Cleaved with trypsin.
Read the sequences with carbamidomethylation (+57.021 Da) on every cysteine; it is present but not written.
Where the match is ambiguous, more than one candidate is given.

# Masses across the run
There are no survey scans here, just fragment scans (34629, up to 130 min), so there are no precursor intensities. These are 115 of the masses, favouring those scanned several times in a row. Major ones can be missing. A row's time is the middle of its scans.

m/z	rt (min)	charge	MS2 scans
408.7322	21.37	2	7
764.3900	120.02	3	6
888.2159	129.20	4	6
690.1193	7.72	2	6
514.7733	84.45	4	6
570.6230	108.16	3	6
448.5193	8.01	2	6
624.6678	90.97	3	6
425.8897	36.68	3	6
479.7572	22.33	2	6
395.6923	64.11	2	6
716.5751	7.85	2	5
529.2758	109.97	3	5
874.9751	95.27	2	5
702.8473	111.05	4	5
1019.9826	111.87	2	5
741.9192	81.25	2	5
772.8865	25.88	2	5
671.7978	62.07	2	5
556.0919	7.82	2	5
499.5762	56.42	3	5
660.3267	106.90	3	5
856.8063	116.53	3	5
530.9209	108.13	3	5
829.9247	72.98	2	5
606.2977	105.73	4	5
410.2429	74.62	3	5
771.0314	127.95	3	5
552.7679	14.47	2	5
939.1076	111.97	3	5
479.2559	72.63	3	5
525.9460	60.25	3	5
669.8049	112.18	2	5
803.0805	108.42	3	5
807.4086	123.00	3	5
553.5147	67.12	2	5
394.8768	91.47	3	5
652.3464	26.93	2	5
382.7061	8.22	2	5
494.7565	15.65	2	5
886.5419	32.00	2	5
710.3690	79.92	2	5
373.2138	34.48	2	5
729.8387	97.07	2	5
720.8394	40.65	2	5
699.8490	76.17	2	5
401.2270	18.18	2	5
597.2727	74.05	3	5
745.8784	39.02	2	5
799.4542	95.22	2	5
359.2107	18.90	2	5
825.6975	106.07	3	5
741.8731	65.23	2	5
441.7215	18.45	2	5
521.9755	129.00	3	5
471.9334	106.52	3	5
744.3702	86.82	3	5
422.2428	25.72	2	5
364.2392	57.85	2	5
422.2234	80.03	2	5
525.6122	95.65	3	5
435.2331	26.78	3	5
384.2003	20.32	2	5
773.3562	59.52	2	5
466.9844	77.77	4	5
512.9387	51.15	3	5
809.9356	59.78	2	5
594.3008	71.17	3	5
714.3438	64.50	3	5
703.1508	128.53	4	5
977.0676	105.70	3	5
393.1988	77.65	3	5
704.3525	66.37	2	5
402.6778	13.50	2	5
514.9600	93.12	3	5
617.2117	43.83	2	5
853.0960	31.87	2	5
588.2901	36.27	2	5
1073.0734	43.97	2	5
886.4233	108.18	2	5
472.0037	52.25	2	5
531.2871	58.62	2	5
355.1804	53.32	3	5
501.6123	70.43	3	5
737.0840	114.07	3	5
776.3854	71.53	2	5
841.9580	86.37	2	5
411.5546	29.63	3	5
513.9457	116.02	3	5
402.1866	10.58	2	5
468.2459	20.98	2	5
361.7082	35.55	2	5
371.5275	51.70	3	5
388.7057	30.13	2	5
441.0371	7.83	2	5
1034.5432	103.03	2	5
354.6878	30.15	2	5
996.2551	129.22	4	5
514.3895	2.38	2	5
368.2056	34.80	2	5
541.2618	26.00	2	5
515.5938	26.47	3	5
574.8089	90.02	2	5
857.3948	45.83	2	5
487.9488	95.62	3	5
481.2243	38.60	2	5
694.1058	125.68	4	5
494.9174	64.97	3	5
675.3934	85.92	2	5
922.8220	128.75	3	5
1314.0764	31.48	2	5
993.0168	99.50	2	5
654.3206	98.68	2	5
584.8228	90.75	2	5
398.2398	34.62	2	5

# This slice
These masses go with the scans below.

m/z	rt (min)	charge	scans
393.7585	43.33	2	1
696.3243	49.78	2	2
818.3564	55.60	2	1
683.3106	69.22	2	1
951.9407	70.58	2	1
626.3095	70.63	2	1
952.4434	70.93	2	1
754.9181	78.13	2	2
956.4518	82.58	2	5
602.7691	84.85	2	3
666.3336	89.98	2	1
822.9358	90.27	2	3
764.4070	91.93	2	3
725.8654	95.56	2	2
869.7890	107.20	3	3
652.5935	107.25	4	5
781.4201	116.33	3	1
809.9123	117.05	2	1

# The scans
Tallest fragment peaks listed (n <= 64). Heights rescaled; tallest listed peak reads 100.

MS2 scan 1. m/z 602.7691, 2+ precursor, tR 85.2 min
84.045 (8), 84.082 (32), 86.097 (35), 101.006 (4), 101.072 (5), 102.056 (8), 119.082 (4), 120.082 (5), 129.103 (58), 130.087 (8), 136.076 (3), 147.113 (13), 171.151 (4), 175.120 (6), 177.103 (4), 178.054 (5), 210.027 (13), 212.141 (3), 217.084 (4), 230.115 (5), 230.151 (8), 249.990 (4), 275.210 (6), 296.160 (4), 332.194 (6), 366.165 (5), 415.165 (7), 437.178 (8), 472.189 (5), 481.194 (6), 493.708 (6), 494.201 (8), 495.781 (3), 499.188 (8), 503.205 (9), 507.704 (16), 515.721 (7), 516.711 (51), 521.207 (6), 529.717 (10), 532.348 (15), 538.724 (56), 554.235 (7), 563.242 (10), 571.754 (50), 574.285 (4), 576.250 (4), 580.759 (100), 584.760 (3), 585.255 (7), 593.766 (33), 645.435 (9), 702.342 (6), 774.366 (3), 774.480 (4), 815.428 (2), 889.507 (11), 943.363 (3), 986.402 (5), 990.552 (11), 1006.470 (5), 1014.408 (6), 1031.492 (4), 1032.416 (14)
Peak assignments: no assignments
Rank 1: unidentified
Several fragments fit a peptide of similar m/z: TKTQDQLTDELGSLKK (3+, m/z 602.33): y1 147.11, b2 230.15, y2 275.21, y5 532.35, b5 574.29, b6 702.34, b7 815.43, y9 990.55

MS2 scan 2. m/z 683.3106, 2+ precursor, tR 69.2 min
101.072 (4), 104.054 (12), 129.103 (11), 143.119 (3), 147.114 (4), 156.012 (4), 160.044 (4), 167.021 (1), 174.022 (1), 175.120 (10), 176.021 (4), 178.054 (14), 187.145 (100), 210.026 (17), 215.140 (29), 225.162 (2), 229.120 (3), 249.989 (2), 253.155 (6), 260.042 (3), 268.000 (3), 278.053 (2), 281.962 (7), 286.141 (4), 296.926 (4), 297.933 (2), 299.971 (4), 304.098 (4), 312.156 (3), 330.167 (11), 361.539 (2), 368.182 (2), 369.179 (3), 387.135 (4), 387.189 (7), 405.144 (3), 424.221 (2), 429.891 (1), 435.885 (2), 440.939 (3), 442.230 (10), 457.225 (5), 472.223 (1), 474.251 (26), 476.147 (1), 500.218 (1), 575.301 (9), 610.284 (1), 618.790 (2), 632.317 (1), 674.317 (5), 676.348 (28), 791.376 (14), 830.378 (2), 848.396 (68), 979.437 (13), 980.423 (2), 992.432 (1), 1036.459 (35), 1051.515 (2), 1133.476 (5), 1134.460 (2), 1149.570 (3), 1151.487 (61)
Peak assignments:
  175.12 y1 +R
  474.25 y4 +PAM
  575.30 y5 +T
  676.35 y6 +T
  791.38 y7 +D
  848.40 y8 +G
  979.44 y9 +M
  1036.46 y10 +G
  1151.49 y11 +D
  215.14 b2 +TL
  330.17 b3 +D
  387.19 b4 +G
  457.23 y4-NH3
  1133.48 y11-H2O
  1134.46 y11-NH3
  312.16 b3-H2O
  369.18 b4-H2O
  500.22 b5-H2O
  187.15 a2
  229.12 internal LD
  286.14 internal LDG
  304.10 internal DGM
  405.14 internal MGDT
  104.05 Imm-M
Rank 1: TLDGMGDTTPAMR - near certain

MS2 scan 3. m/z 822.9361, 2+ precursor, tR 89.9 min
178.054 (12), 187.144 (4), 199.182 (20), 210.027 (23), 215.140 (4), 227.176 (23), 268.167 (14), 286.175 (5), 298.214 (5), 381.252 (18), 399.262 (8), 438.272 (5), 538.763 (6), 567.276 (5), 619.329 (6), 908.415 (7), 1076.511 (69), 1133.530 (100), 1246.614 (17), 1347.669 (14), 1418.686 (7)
Peak assignments:
  619.33 y5
  908.42 y8 +SSD
  1076.51 y10 +PA
  538.76 y10^2
  1133.53 y11 +G
  567.28 y11^2
  1246.61 y12 +L
  1347.67 y13 +T
  1418.69 y14 +A
  227.18 b2 +IL
  298.21 b3 +A
  399.26 b4 +T
  381.25 b4-H2O
  199.18 a2
  187.14 internal TL-CO
  215.14 internal TL
  268.17 internal LGP
  286.18 internal LAT
Rank 1: ILATLGPASSDEAMIR - very likely

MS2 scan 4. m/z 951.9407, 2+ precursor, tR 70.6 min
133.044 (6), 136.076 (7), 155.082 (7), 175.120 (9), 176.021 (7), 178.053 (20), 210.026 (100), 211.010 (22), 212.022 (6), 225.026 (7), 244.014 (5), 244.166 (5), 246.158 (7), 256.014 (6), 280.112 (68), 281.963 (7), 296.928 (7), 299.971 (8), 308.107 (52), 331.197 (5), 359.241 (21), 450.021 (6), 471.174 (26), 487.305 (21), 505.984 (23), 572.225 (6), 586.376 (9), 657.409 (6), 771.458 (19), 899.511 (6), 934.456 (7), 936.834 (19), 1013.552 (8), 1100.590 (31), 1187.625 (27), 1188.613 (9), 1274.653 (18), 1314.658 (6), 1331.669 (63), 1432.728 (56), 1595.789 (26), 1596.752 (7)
Peak assignments:
  175.12 y1 +R
  246.16 y2 +A
  359.24 y3 +L
  487.31 y4 +Q
  586.38 y5 +V
  657.41 y6 +A
  771.46 y7 +N
  899.51 y8 +Q
  1013.55 y9 +N
  1100.59 y10 +S
  1187.63 y11 +S
  1274.65 y12 +S
  1331.67 y13 +G
  1432.73 y14 +T
  1595.79 y15 +Y
  308.11 b2 +CF
  471.17 b3 +Y
  572.23 b4 +T
  1314.66 y13-NH3
  133.04 a1
  280.11 a2
  136.08 Imm-Y
Rank 1: CFYTGSSSNQNAVQLAR - near certain

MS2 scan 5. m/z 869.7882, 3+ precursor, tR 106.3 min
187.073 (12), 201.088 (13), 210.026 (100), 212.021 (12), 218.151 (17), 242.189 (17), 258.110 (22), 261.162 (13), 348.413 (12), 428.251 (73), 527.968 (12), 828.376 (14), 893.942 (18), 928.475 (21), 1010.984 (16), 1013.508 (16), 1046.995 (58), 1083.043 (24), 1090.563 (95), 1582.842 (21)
Peak assignments:
  218.15 y2 +AK
  1582.84 y18
  928.48 y20^2 +SW
  1013.51 y22^2 +AV
  1090.56 y24^2 +PG
  242.19 b2 +LK
  428.25 b4 +AD
  187.07 internal AD
Rank 1: LKADPGAVSWGGGSAGGTDHITAGLIAK - toss-up

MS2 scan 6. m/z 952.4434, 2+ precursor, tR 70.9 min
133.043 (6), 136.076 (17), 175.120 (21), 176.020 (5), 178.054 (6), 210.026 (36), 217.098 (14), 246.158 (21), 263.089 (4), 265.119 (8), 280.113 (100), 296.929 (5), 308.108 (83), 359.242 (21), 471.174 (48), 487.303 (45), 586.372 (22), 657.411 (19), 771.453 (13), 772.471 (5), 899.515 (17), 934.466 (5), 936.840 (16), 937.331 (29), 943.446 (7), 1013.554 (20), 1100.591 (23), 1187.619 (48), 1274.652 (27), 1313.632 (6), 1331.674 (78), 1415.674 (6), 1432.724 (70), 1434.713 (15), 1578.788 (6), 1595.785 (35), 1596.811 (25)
Peak assignments:
  175.12 y1 +R
  246.16 y2 +A
  359.24 y3 +L
  487.30 y4 +Q
  586.37 y5 +V
  657.41 y6 +A
  771.45 y7 +N
  899.52 y8 +Q
  1013.55 y9 +N
  1100.59 y10 +S
  1187.62 y11 +S
  1274.65 y12 +S
  1331.67 y13 +G
  1432.72 y14 +T
  1595.79 y15 +Y
  308.11 b2 +CF
  471.17 b3 +Y
  133.04 a1
  280.11 a2
  265.12 internal YT
  136.08 Imm-Y
Rank 1: CFYTGSSSNQNAVQLAR with an M+1 precursor - near certain

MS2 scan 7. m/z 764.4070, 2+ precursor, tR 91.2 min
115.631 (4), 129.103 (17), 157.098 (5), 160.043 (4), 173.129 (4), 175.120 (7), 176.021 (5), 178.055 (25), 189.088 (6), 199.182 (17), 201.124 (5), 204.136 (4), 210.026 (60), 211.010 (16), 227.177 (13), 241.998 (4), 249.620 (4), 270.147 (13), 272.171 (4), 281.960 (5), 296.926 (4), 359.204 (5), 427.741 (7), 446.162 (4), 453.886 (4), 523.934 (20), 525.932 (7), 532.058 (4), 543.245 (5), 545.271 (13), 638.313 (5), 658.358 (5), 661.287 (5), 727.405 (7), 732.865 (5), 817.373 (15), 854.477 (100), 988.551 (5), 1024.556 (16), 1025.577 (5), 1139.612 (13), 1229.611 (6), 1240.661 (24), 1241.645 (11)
Peak assignments:
  175.12 y1 +R
  272.17 y2 +P
  359.20 y3 +S
  545.27 y5 +GE
  658.36 y6 +I
  854.48 y8 +PV
  427.74 y8^2
  1139.61 y11 +DGL
  1240.66 y12 +T
  189.09 b2 +ST
  270.15 b3-H2O
  543.25 b6-H2O
Rank 1: STVTDGLPVIGESPR - near certain

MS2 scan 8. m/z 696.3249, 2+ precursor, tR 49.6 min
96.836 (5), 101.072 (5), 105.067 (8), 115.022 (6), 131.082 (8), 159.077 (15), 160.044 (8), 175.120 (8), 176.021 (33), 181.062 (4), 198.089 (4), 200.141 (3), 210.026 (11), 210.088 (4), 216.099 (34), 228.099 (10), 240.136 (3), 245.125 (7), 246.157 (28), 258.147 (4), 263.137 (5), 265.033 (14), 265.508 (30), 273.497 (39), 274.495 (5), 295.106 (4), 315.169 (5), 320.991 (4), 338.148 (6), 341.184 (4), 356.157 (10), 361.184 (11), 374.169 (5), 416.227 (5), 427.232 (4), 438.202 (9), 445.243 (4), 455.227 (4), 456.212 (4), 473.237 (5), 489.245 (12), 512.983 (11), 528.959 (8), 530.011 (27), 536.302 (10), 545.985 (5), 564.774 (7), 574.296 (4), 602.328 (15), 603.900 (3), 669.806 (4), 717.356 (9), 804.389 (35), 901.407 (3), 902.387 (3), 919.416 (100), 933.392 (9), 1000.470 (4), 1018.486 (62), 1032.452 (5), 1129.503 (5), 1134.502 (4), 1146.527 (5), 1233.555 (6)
Peak assignments:
  175.12 y1 +R
  246.16 y2 +A
  361.18 y3 +D
  489.25 y4 +Q
  602.33 y5 +L
  717.36 y6 +D
  804.39 y7 +S
  919.42 y8 +D
  1018.49 y9 +V
  159.08 b2 +GT
  374.17 b4 +SQ
  473.24 b5 +V
  901.41 y8-H2O
  902.39 y8-NH3
  1000.47 y9-H2O
  564.77 y10-H2O^2
  228.10 b3-H2O
  356.16 b4-H2O
  455.23 b5-H2O
  456.21 b5-NH3
  131.08 a2
  445.24 a5
  198.09 internal SQ-H2O
  216.10 internal SQ
  315.17 internal SQV
  101.07 Imm-Q
Rank 1: GTSQVDSDLQDAR - near certain
Another precursor seems to contribute: GSITVDDEGTPSGR (2+, m/z 695.82): b3 258.15, y4 416.23, y6 574.30, y9 933.39

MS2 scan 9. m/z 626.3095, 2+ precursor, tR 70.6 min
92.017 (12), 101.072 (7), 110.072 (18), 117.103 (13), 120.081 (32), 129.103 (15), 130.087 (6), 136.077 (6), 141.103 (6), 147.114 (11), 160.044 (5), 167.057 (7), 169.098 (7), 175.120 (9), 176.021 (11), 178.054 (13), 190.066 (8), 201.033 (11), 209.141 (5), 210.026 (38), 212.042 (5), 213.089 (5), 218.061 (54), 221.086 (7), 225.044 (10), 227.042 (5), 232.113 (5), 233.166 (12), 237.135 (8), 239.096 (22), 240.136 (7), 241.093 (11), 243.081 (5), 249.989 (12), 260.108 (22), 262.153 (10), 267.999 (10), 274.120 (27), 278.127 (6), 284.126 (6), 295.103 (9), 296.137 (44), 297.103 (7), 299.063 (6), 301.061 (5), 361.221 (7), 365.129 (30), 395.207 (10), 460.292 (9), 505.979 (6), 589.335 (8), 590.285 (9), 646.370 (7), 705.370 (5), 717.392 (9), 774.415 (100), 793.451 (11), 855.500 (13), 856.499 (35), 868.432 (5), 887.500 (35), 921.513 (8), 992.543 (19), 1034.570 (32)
Peak assignments:
  175.12 y1 +R
  262.15 y2 +S
  361.22 y3 +V
  460.29 y4 +V
  589.34 y5 +E
  717.39 y6 +Q
  774.42 y7 +G
  887.50 y8 +I
  1034.57 y9 +F
  218.06 b2 +GC
  365.13 b3 +F
  190.07 a2
  101.07 Imm-Q
  120.08 Imm-F
Rank 1: GCFIGQEVVSR - near certain

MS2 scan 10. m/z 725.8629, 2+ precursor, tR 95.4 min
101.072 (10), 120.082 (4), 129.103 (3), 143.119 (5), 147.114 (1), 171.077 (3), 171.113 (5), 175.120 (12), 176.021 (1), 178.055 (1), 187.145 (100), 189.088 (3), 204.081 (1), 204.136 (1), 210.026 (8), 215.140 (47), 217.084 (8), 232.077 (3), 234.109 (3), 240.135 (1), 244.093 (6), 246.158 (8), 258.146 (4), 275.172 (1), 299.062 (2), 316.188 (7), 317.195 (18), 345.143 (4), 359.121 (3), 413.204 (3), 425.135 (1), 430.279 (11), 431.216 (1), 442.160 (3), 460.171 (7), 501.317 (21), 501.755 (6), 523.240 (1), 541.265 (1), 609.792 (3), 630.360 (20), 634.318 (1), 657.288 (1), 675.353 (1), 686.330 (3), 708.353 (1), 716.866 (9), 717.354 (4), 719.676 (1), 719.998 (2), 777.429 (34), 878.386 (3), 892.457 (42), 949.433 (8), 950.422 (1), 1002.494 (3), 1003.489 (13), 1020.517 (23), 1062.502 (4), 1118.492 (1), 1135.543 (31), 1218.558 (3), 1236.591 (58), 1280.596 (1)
Peak assignments:
  175.12 y1 +R
  246.16 y2 +A
  317.20 y3 +A
  430.28 y4 +L
  501.32 y5 +A
  630.36 y6 +E
  777.43 y7 +F
  892.46 y8 +D
  1020.52 y9 +Q
  1135.54 y10 +D
  1236.59 y11 +T
  215.14 b2 +TL
  316.19 b3 +T
  431.22 b4 +D
  950.42 b8
  1003.49 y9-NH3
  501.76 y9-H2O^2
  609.79 y11-H2O^2
  413.20 b4-H2O
  541.27 b5-H2O
  187.15 a2
  716.87 precursor-H2O^2
  717.35 precursor-NH3^2
  189.09 internal TD-CO
  217.08 internal TD
  244.09 internal DQ
  345.14 internal TDQ
  359.12 internal DQD
  460.17 internal TDQD
  101.07 Imm-Q
  120.08 Imm-F
Rank 1: TLTDQDFEALAAR - near certain

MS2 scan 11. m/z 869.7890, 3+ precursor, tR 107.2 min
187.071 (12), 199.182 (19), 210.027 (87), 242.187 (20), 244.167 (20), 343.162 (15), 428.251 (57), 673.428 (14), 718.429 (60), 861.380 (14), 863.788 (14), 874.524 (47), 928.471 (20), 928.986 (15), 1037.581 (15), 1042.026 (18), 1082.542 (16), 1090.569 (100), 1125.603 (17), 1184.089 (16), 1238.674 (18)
Peak assignments:
  673.43 y7
  928.47 y20^2
  1042.03 y23^2 +GAV
  1090.57 y24^2 +P
  242.19 b2 +LK
  428.25 b4 +AD
  863.79 precursor-H2O^3
  187.07 internal AD
Rank 1: LKADPGAVSWGGGSAGGTDHITAGLIAK - toss-up

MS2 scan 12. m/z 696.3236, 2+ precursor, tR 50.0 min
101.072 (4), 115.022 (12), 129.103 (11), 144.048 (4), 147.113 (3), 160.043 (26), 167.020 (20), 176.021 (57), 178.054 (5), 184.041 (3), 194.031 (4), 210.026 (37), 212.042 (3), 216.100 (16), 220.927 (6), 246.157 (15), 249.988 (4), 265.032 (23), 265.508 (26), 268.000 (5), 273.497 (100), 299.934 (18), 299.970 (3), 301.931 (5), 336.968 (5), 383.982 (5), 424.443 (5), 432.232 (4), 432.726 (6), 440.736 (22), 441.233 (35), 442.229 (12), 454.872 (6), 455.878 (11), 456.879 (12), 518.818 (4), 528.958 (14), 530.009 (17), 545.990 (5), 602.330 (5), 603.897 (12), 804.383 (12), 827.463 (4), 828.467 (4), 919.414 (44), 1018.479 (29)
Same precursor as scan 8 and at about the same time. Recurring here: that scan's y2, y5, y7, y8 and y9.
Peak assignments:
  246.16 y2 +AR
  602.33 y5 +LQD
  804.38 y7 +SD
  919.41 y8 +D
  1018.48 y9 +V
  101.07 Imm-Q
Rank 1: GTSQVDSDLQDAR - very likely

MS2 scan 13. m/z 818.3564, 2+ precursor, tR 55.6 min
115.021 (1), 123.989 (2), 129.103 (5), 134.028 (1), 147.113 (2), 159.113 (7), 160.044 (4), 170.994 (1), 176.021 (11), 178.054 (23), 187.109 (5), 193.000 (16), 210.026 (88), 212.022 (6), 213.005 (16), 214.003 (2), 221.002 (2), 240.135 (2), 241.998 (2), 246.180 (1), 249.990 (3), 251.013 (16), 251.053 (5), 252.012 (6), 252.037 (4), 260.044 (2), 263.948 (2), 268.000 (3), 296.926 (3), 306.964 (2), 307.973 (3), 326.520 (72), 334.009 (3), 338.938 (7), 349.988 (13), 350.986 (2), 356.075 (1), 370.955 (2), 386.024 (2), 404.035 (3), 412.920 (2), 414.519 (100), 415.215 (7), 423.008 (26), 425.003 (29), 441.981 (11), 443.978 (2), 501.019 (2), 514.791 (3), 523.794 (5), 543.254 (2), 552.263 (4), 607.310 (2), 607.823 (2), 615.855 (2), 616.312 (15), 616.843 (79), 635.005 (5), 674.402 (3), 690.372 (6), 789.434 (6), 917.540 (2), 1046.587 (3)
Peak assignments: no assignments
Rank 1: unknown

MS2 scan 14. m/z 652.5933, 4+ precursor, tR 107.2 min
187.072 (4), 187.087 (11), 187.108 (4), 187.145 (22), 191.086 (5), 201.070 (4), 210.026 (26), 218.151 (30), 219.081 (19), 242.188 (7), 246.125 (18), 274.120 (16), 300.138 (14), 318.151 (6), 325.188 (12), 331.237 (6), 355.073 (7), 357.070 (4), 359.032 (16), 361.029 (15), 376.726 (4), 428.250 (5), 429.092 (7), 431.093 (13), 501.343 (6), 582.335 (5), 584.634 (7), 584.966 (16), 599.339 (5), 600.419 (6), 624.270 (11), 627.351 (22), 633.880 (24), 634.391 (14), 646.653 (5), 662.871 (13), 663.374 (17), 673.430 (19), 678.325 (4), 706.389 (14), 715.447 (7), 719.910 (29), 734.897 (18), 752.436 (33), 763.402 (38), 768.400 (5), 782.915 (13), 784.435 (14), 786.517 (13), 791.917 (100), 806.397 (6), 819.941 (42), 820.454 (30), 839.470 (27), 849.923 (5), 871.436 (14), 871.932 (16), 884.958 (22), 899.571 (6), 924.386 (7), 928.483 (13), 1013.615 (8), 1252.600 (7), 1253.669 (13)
Peak assignments:
  218.15 y2 +AK
  331.24 y3 +I
  501.34 y5 +GL
  673.43 y7 +TA
  786.52 y8 +I
  627.35 y13^2
  662.87 y14^2 +A
  706.39 y15^2 +S
  734.90 y16^2 +G
  763.40 y17^2 +G
  791.92 y18^2 +G
  884.96 y19^2 +W
  928.48 y20^2 +S
  242.19 b2 +LK
  428.25 b4 +AD
  582.34 b6 +PG
  752.44 b8 +AV
  376.73 b8^2
  839.47 b9 +S
  782.92 y18-H2O^2
  187.07 internal AD
  187.11 internal VS
  246.13 internal SW-CO
  274.12 internal SW
  325.19 internal PGAV
  663.37 y14^2 iso1
Rank 1: LKADPGAVSWGGGSAGGTDHITAGLIAK - near certain

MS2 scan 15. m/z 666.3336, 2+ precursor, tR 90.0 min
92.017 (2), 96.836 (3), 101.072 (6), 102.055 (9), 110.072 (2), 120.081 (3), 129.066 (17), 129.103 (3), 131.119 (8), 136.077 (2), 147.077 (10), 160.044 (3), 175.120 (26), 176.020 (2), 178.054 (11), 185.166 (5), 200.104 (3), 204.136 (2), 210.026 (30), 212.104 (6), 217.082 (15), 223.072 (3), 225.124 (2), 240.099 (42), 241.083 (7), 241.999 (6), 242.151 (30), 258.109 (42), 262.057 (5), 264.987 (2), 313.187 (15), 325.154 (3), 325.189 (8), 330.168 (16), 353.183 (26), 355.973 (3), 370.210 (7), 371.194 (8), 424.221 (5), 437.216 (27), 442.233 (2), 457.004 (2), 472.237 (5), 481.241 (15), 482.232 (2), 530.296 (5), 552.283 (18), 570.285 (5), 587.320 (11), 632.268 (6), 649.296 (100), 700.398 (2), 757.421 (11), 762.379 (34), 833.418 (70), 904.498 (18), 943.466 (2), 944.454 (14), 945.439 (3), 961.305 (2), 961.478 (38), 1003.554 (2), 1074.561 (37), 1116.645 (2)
Peak assignments:
  175.12 y1 +R
  437.22 y3 +FD
  649.30 y5 +PD
  325.15 y5^2
  762.38 y6 +L
  833.42 y7 +A
  961.48 y8 +Q
  481.24 y8^2
  1074.56 y9 +L
  258.11 b2 +EQ
  371.19 b3 +L
  570.29 b5 +QA
  632.27 y5-NH3
  943.47 y8-H2O
  944.45 y8-NH3
  472.24 y8-H2O^2
  240.10 b2-H2O
  241.08 b2-NH3
  353.18 b3-H2O
  552.28 b5-H2O
  102.06 a1
  200.10 internal QA
  242.15 internal QL
  313.19 internal LQA
  370.21 internal QLQ
  101.07 Imm-Q
  120.08 Imm-F
Rank 1: EQLQALPDFDR - near certain

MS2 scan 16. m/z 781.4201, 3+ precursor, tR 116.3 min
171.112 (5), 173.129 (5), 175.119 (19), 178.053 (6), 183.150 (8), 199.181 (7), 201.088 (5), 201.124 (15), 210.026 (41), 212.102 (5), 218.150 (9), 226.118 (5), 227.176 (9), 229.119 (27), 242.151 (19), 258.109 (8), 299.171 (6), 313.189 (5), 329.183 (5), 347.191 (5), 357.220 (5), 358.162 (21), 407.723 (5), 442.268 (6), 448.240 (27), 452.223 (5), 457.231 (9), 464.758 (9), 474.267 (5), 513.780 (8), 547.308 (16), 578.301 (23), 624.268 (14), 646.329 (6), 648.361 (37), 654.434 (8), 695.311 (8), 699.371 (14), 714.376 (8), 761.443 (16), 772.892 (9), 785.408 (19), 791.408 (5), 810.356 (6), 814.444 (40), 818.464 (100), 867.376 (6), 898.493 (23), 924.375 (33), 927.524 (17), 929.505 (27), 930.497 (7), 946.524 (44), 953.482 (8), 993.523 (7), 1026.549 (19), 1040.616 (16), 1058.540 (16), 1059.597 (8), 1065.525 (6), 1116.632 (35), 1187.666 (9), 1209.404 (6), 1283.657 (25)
Peak assignments:
  218.15 y2 +AK
  347.19 y3 +E
  448.24 y4 +T
  547.31 y5 +V
  648.36 y6 +T
  761.44 y7 +I
  818.46 y8 +G
  946.52 y9 +Q
  1059.60 y10 +L
  1116.63 y11 +G
  1187.67 y12 +A
  229.12 b2 +LD
  358.16 b3 +E
  457.23 b4 +V
  714.38 b6 +KE
  785.41 b7 +A
  898.49 b8 +L
  1026.55 b9 +Q
  513.78 b9^2
  578.30 b10^2 +E
  1283.66 b12 +AG
  791.41 b15^2 +LQG
  329.18 y3-H2O
  929.51 y9-NH3
  464.76 y9-H2O^2
  201.12 a2
  171.11 internal GL
  201.09 internal EA
  242.15 internal LQ
  258.11 internal QE
  299.17 internal GLQ
  313.19 internal ALQ
  442.27 internal KEAL
Rank 1: LDEVKEALQEAGLQGITVTEAK - near certain

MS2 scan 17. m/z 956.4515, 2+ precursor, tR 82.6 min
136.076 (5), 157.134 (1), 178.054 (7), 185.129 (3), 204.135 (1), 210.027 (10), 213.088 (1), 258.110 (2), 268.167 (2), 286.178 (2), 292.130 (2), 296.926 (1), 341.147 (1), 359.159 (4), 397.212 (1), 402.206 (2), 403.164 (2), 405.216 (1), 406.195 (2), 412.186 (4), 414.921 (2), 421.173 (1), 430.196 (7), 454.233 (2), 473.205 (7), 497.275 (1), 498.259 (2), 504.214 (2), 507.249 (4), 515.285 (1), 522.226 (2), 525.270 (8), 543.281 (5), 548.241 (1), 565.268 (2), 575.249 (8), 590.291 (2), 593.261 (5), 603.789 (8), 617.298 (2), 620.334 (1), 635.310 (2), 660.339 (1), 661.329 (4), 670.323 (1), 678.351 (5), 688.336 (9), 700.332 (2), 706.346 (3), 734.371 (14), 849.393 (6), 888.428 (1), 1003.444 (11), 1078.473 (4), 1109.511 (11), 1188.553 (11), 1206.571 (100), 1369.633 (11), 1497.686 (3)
Peak assignments: no assignments
Rank 1: none found

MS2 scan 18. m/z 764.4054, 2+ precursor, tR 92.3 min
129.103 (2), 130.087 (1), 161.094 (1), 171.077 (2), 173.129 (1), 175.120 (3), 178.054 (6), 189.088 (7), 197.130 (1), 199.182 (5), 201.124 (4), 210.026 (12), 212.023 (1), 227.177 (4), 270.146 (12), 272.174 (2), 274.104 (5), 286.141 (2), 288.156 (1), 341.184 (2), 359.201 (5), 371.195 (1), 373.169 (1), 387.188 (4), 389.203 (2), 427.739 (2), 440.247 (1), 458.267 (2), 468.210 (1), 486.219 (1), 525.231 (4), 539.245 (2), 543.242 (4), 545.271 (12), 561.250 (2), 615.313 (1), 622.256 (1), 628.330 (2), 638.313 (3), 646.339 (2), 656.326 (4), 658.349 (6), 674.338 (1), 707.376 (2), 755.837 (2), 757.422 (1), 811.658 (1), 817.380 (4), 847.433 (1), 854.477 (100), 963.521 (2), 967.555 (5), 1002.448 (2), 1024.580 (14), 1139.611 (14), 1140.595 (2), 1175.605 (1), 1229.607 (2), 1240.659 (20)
Same precursor as scan 7. The peaks in common include that scan's y2, y3, y5, y6, y8, y8^2, y11 and y12.
Peak assignments:
  175.12 y1 +R
  272.17 y2 +P
  359.20 y3 +S
  545.27 y5 +GE
  658.35 y6 +I
  757.42 y7 +V
  854.48 y8 +P
  427.74 y8^2
  967.56 y9 +L
  1024.58 y10 +G
  1139.61 y11 +D
  1240.66 y12 +T
  189.09 b2 +ST
  288.16 b3 +V
  389.20 b4 +T
  561.25 b6 +DG
  674.34 b7 +L
  171.08 b2-H2O
  270.15 b3-H2O
  371.20 b4-H2O
  486.22 b5-H2O
  543.24 b6-H2O
  656.33 b7-H2O
  161.09 a2
  646.34 a7
  173.13 internal TV-CO
  197.13 internal PV
  201.12 internal TV
  274.10 internal TDG
  286.14 internal DGL
  387.19 internal TDGL
Rank 1: STVTDGLPVIGESPR - near certain

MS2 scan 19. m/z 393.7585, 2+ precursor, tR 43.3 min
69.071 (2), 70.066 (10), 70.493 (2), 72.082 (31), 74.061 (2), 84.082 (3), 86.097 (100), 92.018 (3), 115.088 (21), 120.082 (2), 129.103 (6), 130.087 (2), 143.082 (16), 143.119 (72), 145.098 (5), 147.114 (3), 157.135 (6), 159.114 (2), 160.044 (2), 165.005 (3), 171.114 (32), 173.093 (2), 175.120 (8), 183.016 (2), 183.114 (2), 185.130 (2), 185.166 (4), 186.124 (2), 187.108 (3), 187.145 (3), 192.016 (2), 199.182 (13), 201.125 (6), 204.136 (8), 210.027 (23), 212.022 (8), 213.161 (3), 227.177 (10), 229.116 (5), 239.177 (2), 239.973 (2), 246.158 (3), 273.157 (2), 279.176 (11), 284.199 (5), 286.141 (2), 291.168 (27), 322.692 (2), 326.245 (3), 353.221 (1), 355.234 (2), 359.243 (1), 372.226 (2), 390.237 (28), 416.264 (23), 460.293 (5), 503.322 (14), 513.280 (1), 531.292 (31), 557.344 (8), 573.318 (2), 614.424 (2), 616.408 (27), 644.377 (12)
Peak assignments:
  147.11 y1 +K
  204.14 y2 +G
  291.17 y3 +S
  390.24 y4 +V
  503.32 y5 +I
  616.41 y6 +L
  171.11 b2 +AV
  284.20 b3 +L
  129.10 y1-H2O
  130.09 y1-NH3
  186.12 y2-H2O
  187.11 y2-NH3
  273.16 y3-H2O
  372.23 y4-H2O
  143.12 a2
  185.17 internal VL-CO
  199.18 internal LI-CO
  213.16 internal VL
  227.18 internal LI
  326.25 internal VLI
  72.08 Imm-V
  84.08 Imm-K-NH3
  86.10 Imm-L/I
Rank 1: AVLIVSGK - near certain
Another precursor seems to contribute: AAIDGIAR (2+, m/z 393.73): b2 143.08, y1 175.12, y2 246.16, y3 359.24, y4 416.26, y5 531.29, y6 644.38

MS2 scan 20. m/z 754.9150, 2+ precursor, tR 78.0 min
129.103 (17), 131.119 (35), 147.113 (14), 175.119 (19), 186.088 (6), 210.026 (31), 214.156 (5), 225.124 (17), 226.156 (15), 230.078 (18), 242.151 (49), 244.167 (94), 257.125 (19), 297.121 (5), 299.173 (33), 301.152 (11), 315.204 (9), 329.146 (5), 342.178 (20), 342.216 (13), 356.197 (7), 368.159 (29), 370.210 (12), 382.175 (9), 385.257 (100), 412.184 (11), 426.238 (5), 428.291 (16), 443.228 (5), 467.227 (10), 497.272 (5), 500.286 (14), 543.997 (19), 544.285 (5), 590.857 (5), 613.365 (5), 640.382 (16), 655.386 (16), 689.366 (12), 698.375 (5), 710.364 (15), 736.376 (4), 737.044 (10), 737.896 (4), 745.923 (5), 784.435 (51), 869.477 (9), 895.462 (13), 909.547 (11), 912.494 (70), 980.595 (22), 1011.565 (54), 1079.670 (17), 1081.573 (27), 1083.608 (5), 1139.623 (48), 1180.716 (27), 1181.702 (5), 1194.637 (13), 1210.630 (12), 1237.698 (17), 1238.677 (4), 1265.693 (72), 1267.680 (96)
Peak assignments:
  175.12 y1 +R
  385.26 y3 +PL
  500.29 y4 +D
  613.37 y5 +L
  784.44 y7 +GN
  912.49 y8 +Q
  1011.57 y9 +V
  1139.62 y11 +GA
  1267.68 y13 +GA
  698.38 y14^2 +Q
  242.15 b2 +LQ
  299.17 b3 +G
  370.21 b4 +A
  895.46 y8-NH3
  689.37 y14-H2O^2
  225.12 b2-NH3
  214.16 a2
  342.22 a4
  186.09 internal QG
  257.13 internal QGA
  356.20 internal GAVQ
Rank 1: LQGAGAVQGNLDPLR - near certain
Another precursor seems to contribute: GGDVTVALRPDLAPK (2+, m/z 754.92): y1 147.11, b3 230.08, y2 244.17, y3 315.20, b4 329.15, y4 428.29, y9 980.60, b11 1081.57, y11 1180.72, b13 1265.69

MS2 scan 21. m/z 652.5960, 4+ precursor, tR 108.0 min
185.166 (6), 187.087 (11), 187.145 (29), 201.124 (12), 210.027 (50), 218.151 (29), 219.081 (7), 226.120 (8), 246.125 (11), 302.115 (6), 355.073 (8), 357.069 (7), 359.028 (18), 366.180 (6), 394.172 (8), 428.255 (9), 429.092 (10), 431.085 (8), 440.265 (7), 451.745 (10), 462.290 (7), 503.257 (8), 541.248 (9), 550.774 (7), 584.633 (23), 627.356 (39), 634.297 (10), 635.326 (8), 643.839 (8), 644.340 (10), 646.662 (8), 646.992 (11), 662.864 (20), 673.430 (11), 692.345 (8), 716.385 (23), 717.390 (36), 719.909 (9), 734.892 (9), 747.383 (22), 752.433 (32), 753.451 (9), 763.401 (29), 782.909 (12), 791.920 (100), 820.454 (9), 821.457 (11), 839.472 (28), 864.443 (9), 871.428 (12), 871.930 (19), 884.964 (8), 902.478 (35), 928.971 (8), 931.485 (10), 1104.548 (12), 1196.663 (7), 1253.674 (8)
The same precursor as scan 14. The peaks in common include scan 14's y2, y7, y13^2, y14^2, y16^2, y17^2, y18^2 and y19^2.
Peak assignments:
  218.15 y2 +AK
  673.43 y7
  462.29 y9^2 +HI
  1196.66 y12 +GTD
  1253.67 y13 +G
  627.36 y13^2
  662.86 y14^2 +A
  734.89 y16^2 +GS
  763.40 y17^2 +G
  791.92 y18^2 +G
  884.96 y19^2 +W
  428.26 b4
  752.43 b8
  839.47 b9 +S
  201.12 y2-NH3
  782.91 y18-H2O^2
  821.46 b9-H2O
  226.12 internal PGA
  366.18 internal DHI
Rank 1: LKADPGAVSWGGGSAGGTDHITAGLIAK - very likely

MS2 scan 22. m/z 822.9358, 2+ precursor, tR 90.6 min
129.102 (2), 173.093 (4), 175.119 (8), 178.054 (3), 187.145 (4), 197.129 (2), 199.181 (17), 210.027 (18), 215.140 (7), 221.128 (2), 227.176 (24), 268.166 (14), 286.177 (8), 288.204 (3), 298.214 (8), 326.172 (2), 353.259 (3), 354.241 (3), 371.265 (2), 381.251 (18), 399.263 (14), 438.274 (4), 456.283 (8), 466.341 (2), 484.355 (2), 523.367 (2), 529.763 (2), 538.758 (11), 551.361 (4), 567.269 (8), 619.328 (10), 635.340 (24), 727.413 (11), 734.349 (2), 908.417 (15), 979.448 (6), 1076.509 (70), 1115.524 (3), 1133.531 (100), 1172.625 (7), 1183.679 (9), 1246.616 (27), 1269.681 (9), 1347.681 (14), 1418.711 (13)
The same precursor as scan 3. Recurring here: that scan's y5, y8, y10, y10^2, y11, y11^2, y12 and y14.
Peak assignments:
  175.12 y1 +R
  288.20 y2 +I
  619.33 y5 +EAM
  734.35 y6 +D
  908.42 y8 +SS
  979.45 y9 +A
  1076.51 y10 +P
  538.76 y10^2
  1133.53 y11 +G
  567.27 y11^2
  1246.62 y12 +L
  1418.71 y14 +AT
  227.18 b2 +IL
  298.21 b3 +A
  399.26 b4 +T
  1115.52 y11-H2O
  381.25 b4-H2O
  551.36 b6-H2O
  199.18 a2
  371.27 a4
  173.09 internal AT
  187.15 internal TL-CO
  197.13 internal TL-H2O
  215.14 internal TL
  268.17 internal LGP
  286.18 internal LAT
Rank 1: ILATLGPASSDEAMIR - near certain

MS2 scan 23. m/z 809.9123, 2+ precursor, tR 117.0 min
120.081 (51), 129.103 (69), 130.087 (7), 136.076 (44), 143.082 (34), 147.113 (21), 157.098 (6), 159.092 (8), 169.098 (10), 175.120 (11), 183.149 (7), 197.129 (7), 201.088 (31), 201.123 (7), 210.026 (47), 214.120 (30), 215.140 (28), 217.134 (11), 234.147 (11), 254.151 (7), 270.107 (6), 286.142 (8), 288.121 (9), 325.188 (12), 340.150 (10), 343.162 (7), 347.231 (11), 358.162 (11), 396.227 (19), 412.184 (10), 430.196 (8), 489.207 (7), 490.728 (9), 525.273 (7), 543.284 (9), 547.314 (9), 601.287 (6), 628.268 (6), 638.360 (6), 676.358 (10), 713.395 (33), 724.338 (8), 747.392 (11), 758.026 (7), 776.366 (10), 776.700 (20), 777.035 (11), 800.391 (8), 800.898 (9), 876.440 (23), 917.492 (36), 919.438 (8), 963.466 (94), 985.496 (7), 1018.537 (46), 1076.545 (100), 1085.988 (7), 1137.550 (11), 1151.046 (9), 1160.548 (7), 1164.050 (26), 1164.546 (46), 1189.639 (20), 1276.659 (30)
Peak assignments:
  147.11 y1 +K
  234.15 y2 +S
  347.23 y3 +L
  547.31 y5 +AE
  676.36 y6 +E
  747.39 y7 +A
  876.44 y8 +E
  963.47 y9 +S
  1076.55 y10 +L
  1189.64 y11 +L
  1276.66 y12 +S
  143.08 b2 +AA
  214.12 b3 +A
  343.16 b4 +E
  430.20 b5 +S
  543.28 b6 +L
  129.10 y1-H2O
  130.09 y1-NH3
  412.18 b5-H2O
  525.27 b6-H2O
  638.36 b7-H2O
  800.90 precursor-H2O^2
  288.12 internal AES
Rank 1: AAAESLLSEAEAELSK - near certain
Another precursor seems to contribute: EIDMITGFPAAELGR (2+, m/z 810.41): y1 175.12, b3 358.16, b4 489.21, y7 713.40, y9 917.49, y10 1018.54

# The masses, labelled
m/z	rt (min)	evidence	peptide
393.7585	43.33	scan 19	AVLIVSGK
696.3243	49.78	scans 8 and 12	GTSQVDSDLQDAR
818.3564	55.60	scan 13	not assigned
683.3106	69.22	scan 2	TLDGMGDTTPAMR
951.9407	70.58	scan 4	CFYTGSSSNQNAVQLAR
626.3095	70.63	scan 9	GCFIGQEVVSR
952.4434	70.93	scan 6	CFYTGSSSNQNAVQLAR with an M+1 precursor
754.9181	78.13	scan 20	LQGAGAVQGNLDPLR
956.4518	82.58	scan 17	not assigned
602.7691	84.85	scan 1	not assigned
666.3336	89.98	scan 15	EQLQALPDFDR
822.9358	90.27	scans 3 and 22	ILATLGPASSDEAMIR
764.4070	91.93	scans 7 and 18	STVTDGLPVIGESPR
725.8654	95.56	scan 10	TLTDQDFEALAAR
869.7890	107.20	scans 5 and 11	LKADPGAVSWGGGSAGGTDHITAGLIAK (uncertain)
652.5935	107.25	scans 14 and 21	LKADPGAVSWGGGSAGGTDHITAGLIAK
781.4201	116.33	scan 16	LDEVKEALQEAGLQGITVTEAK
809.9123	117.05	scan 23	AAAESLLSEAEAELSK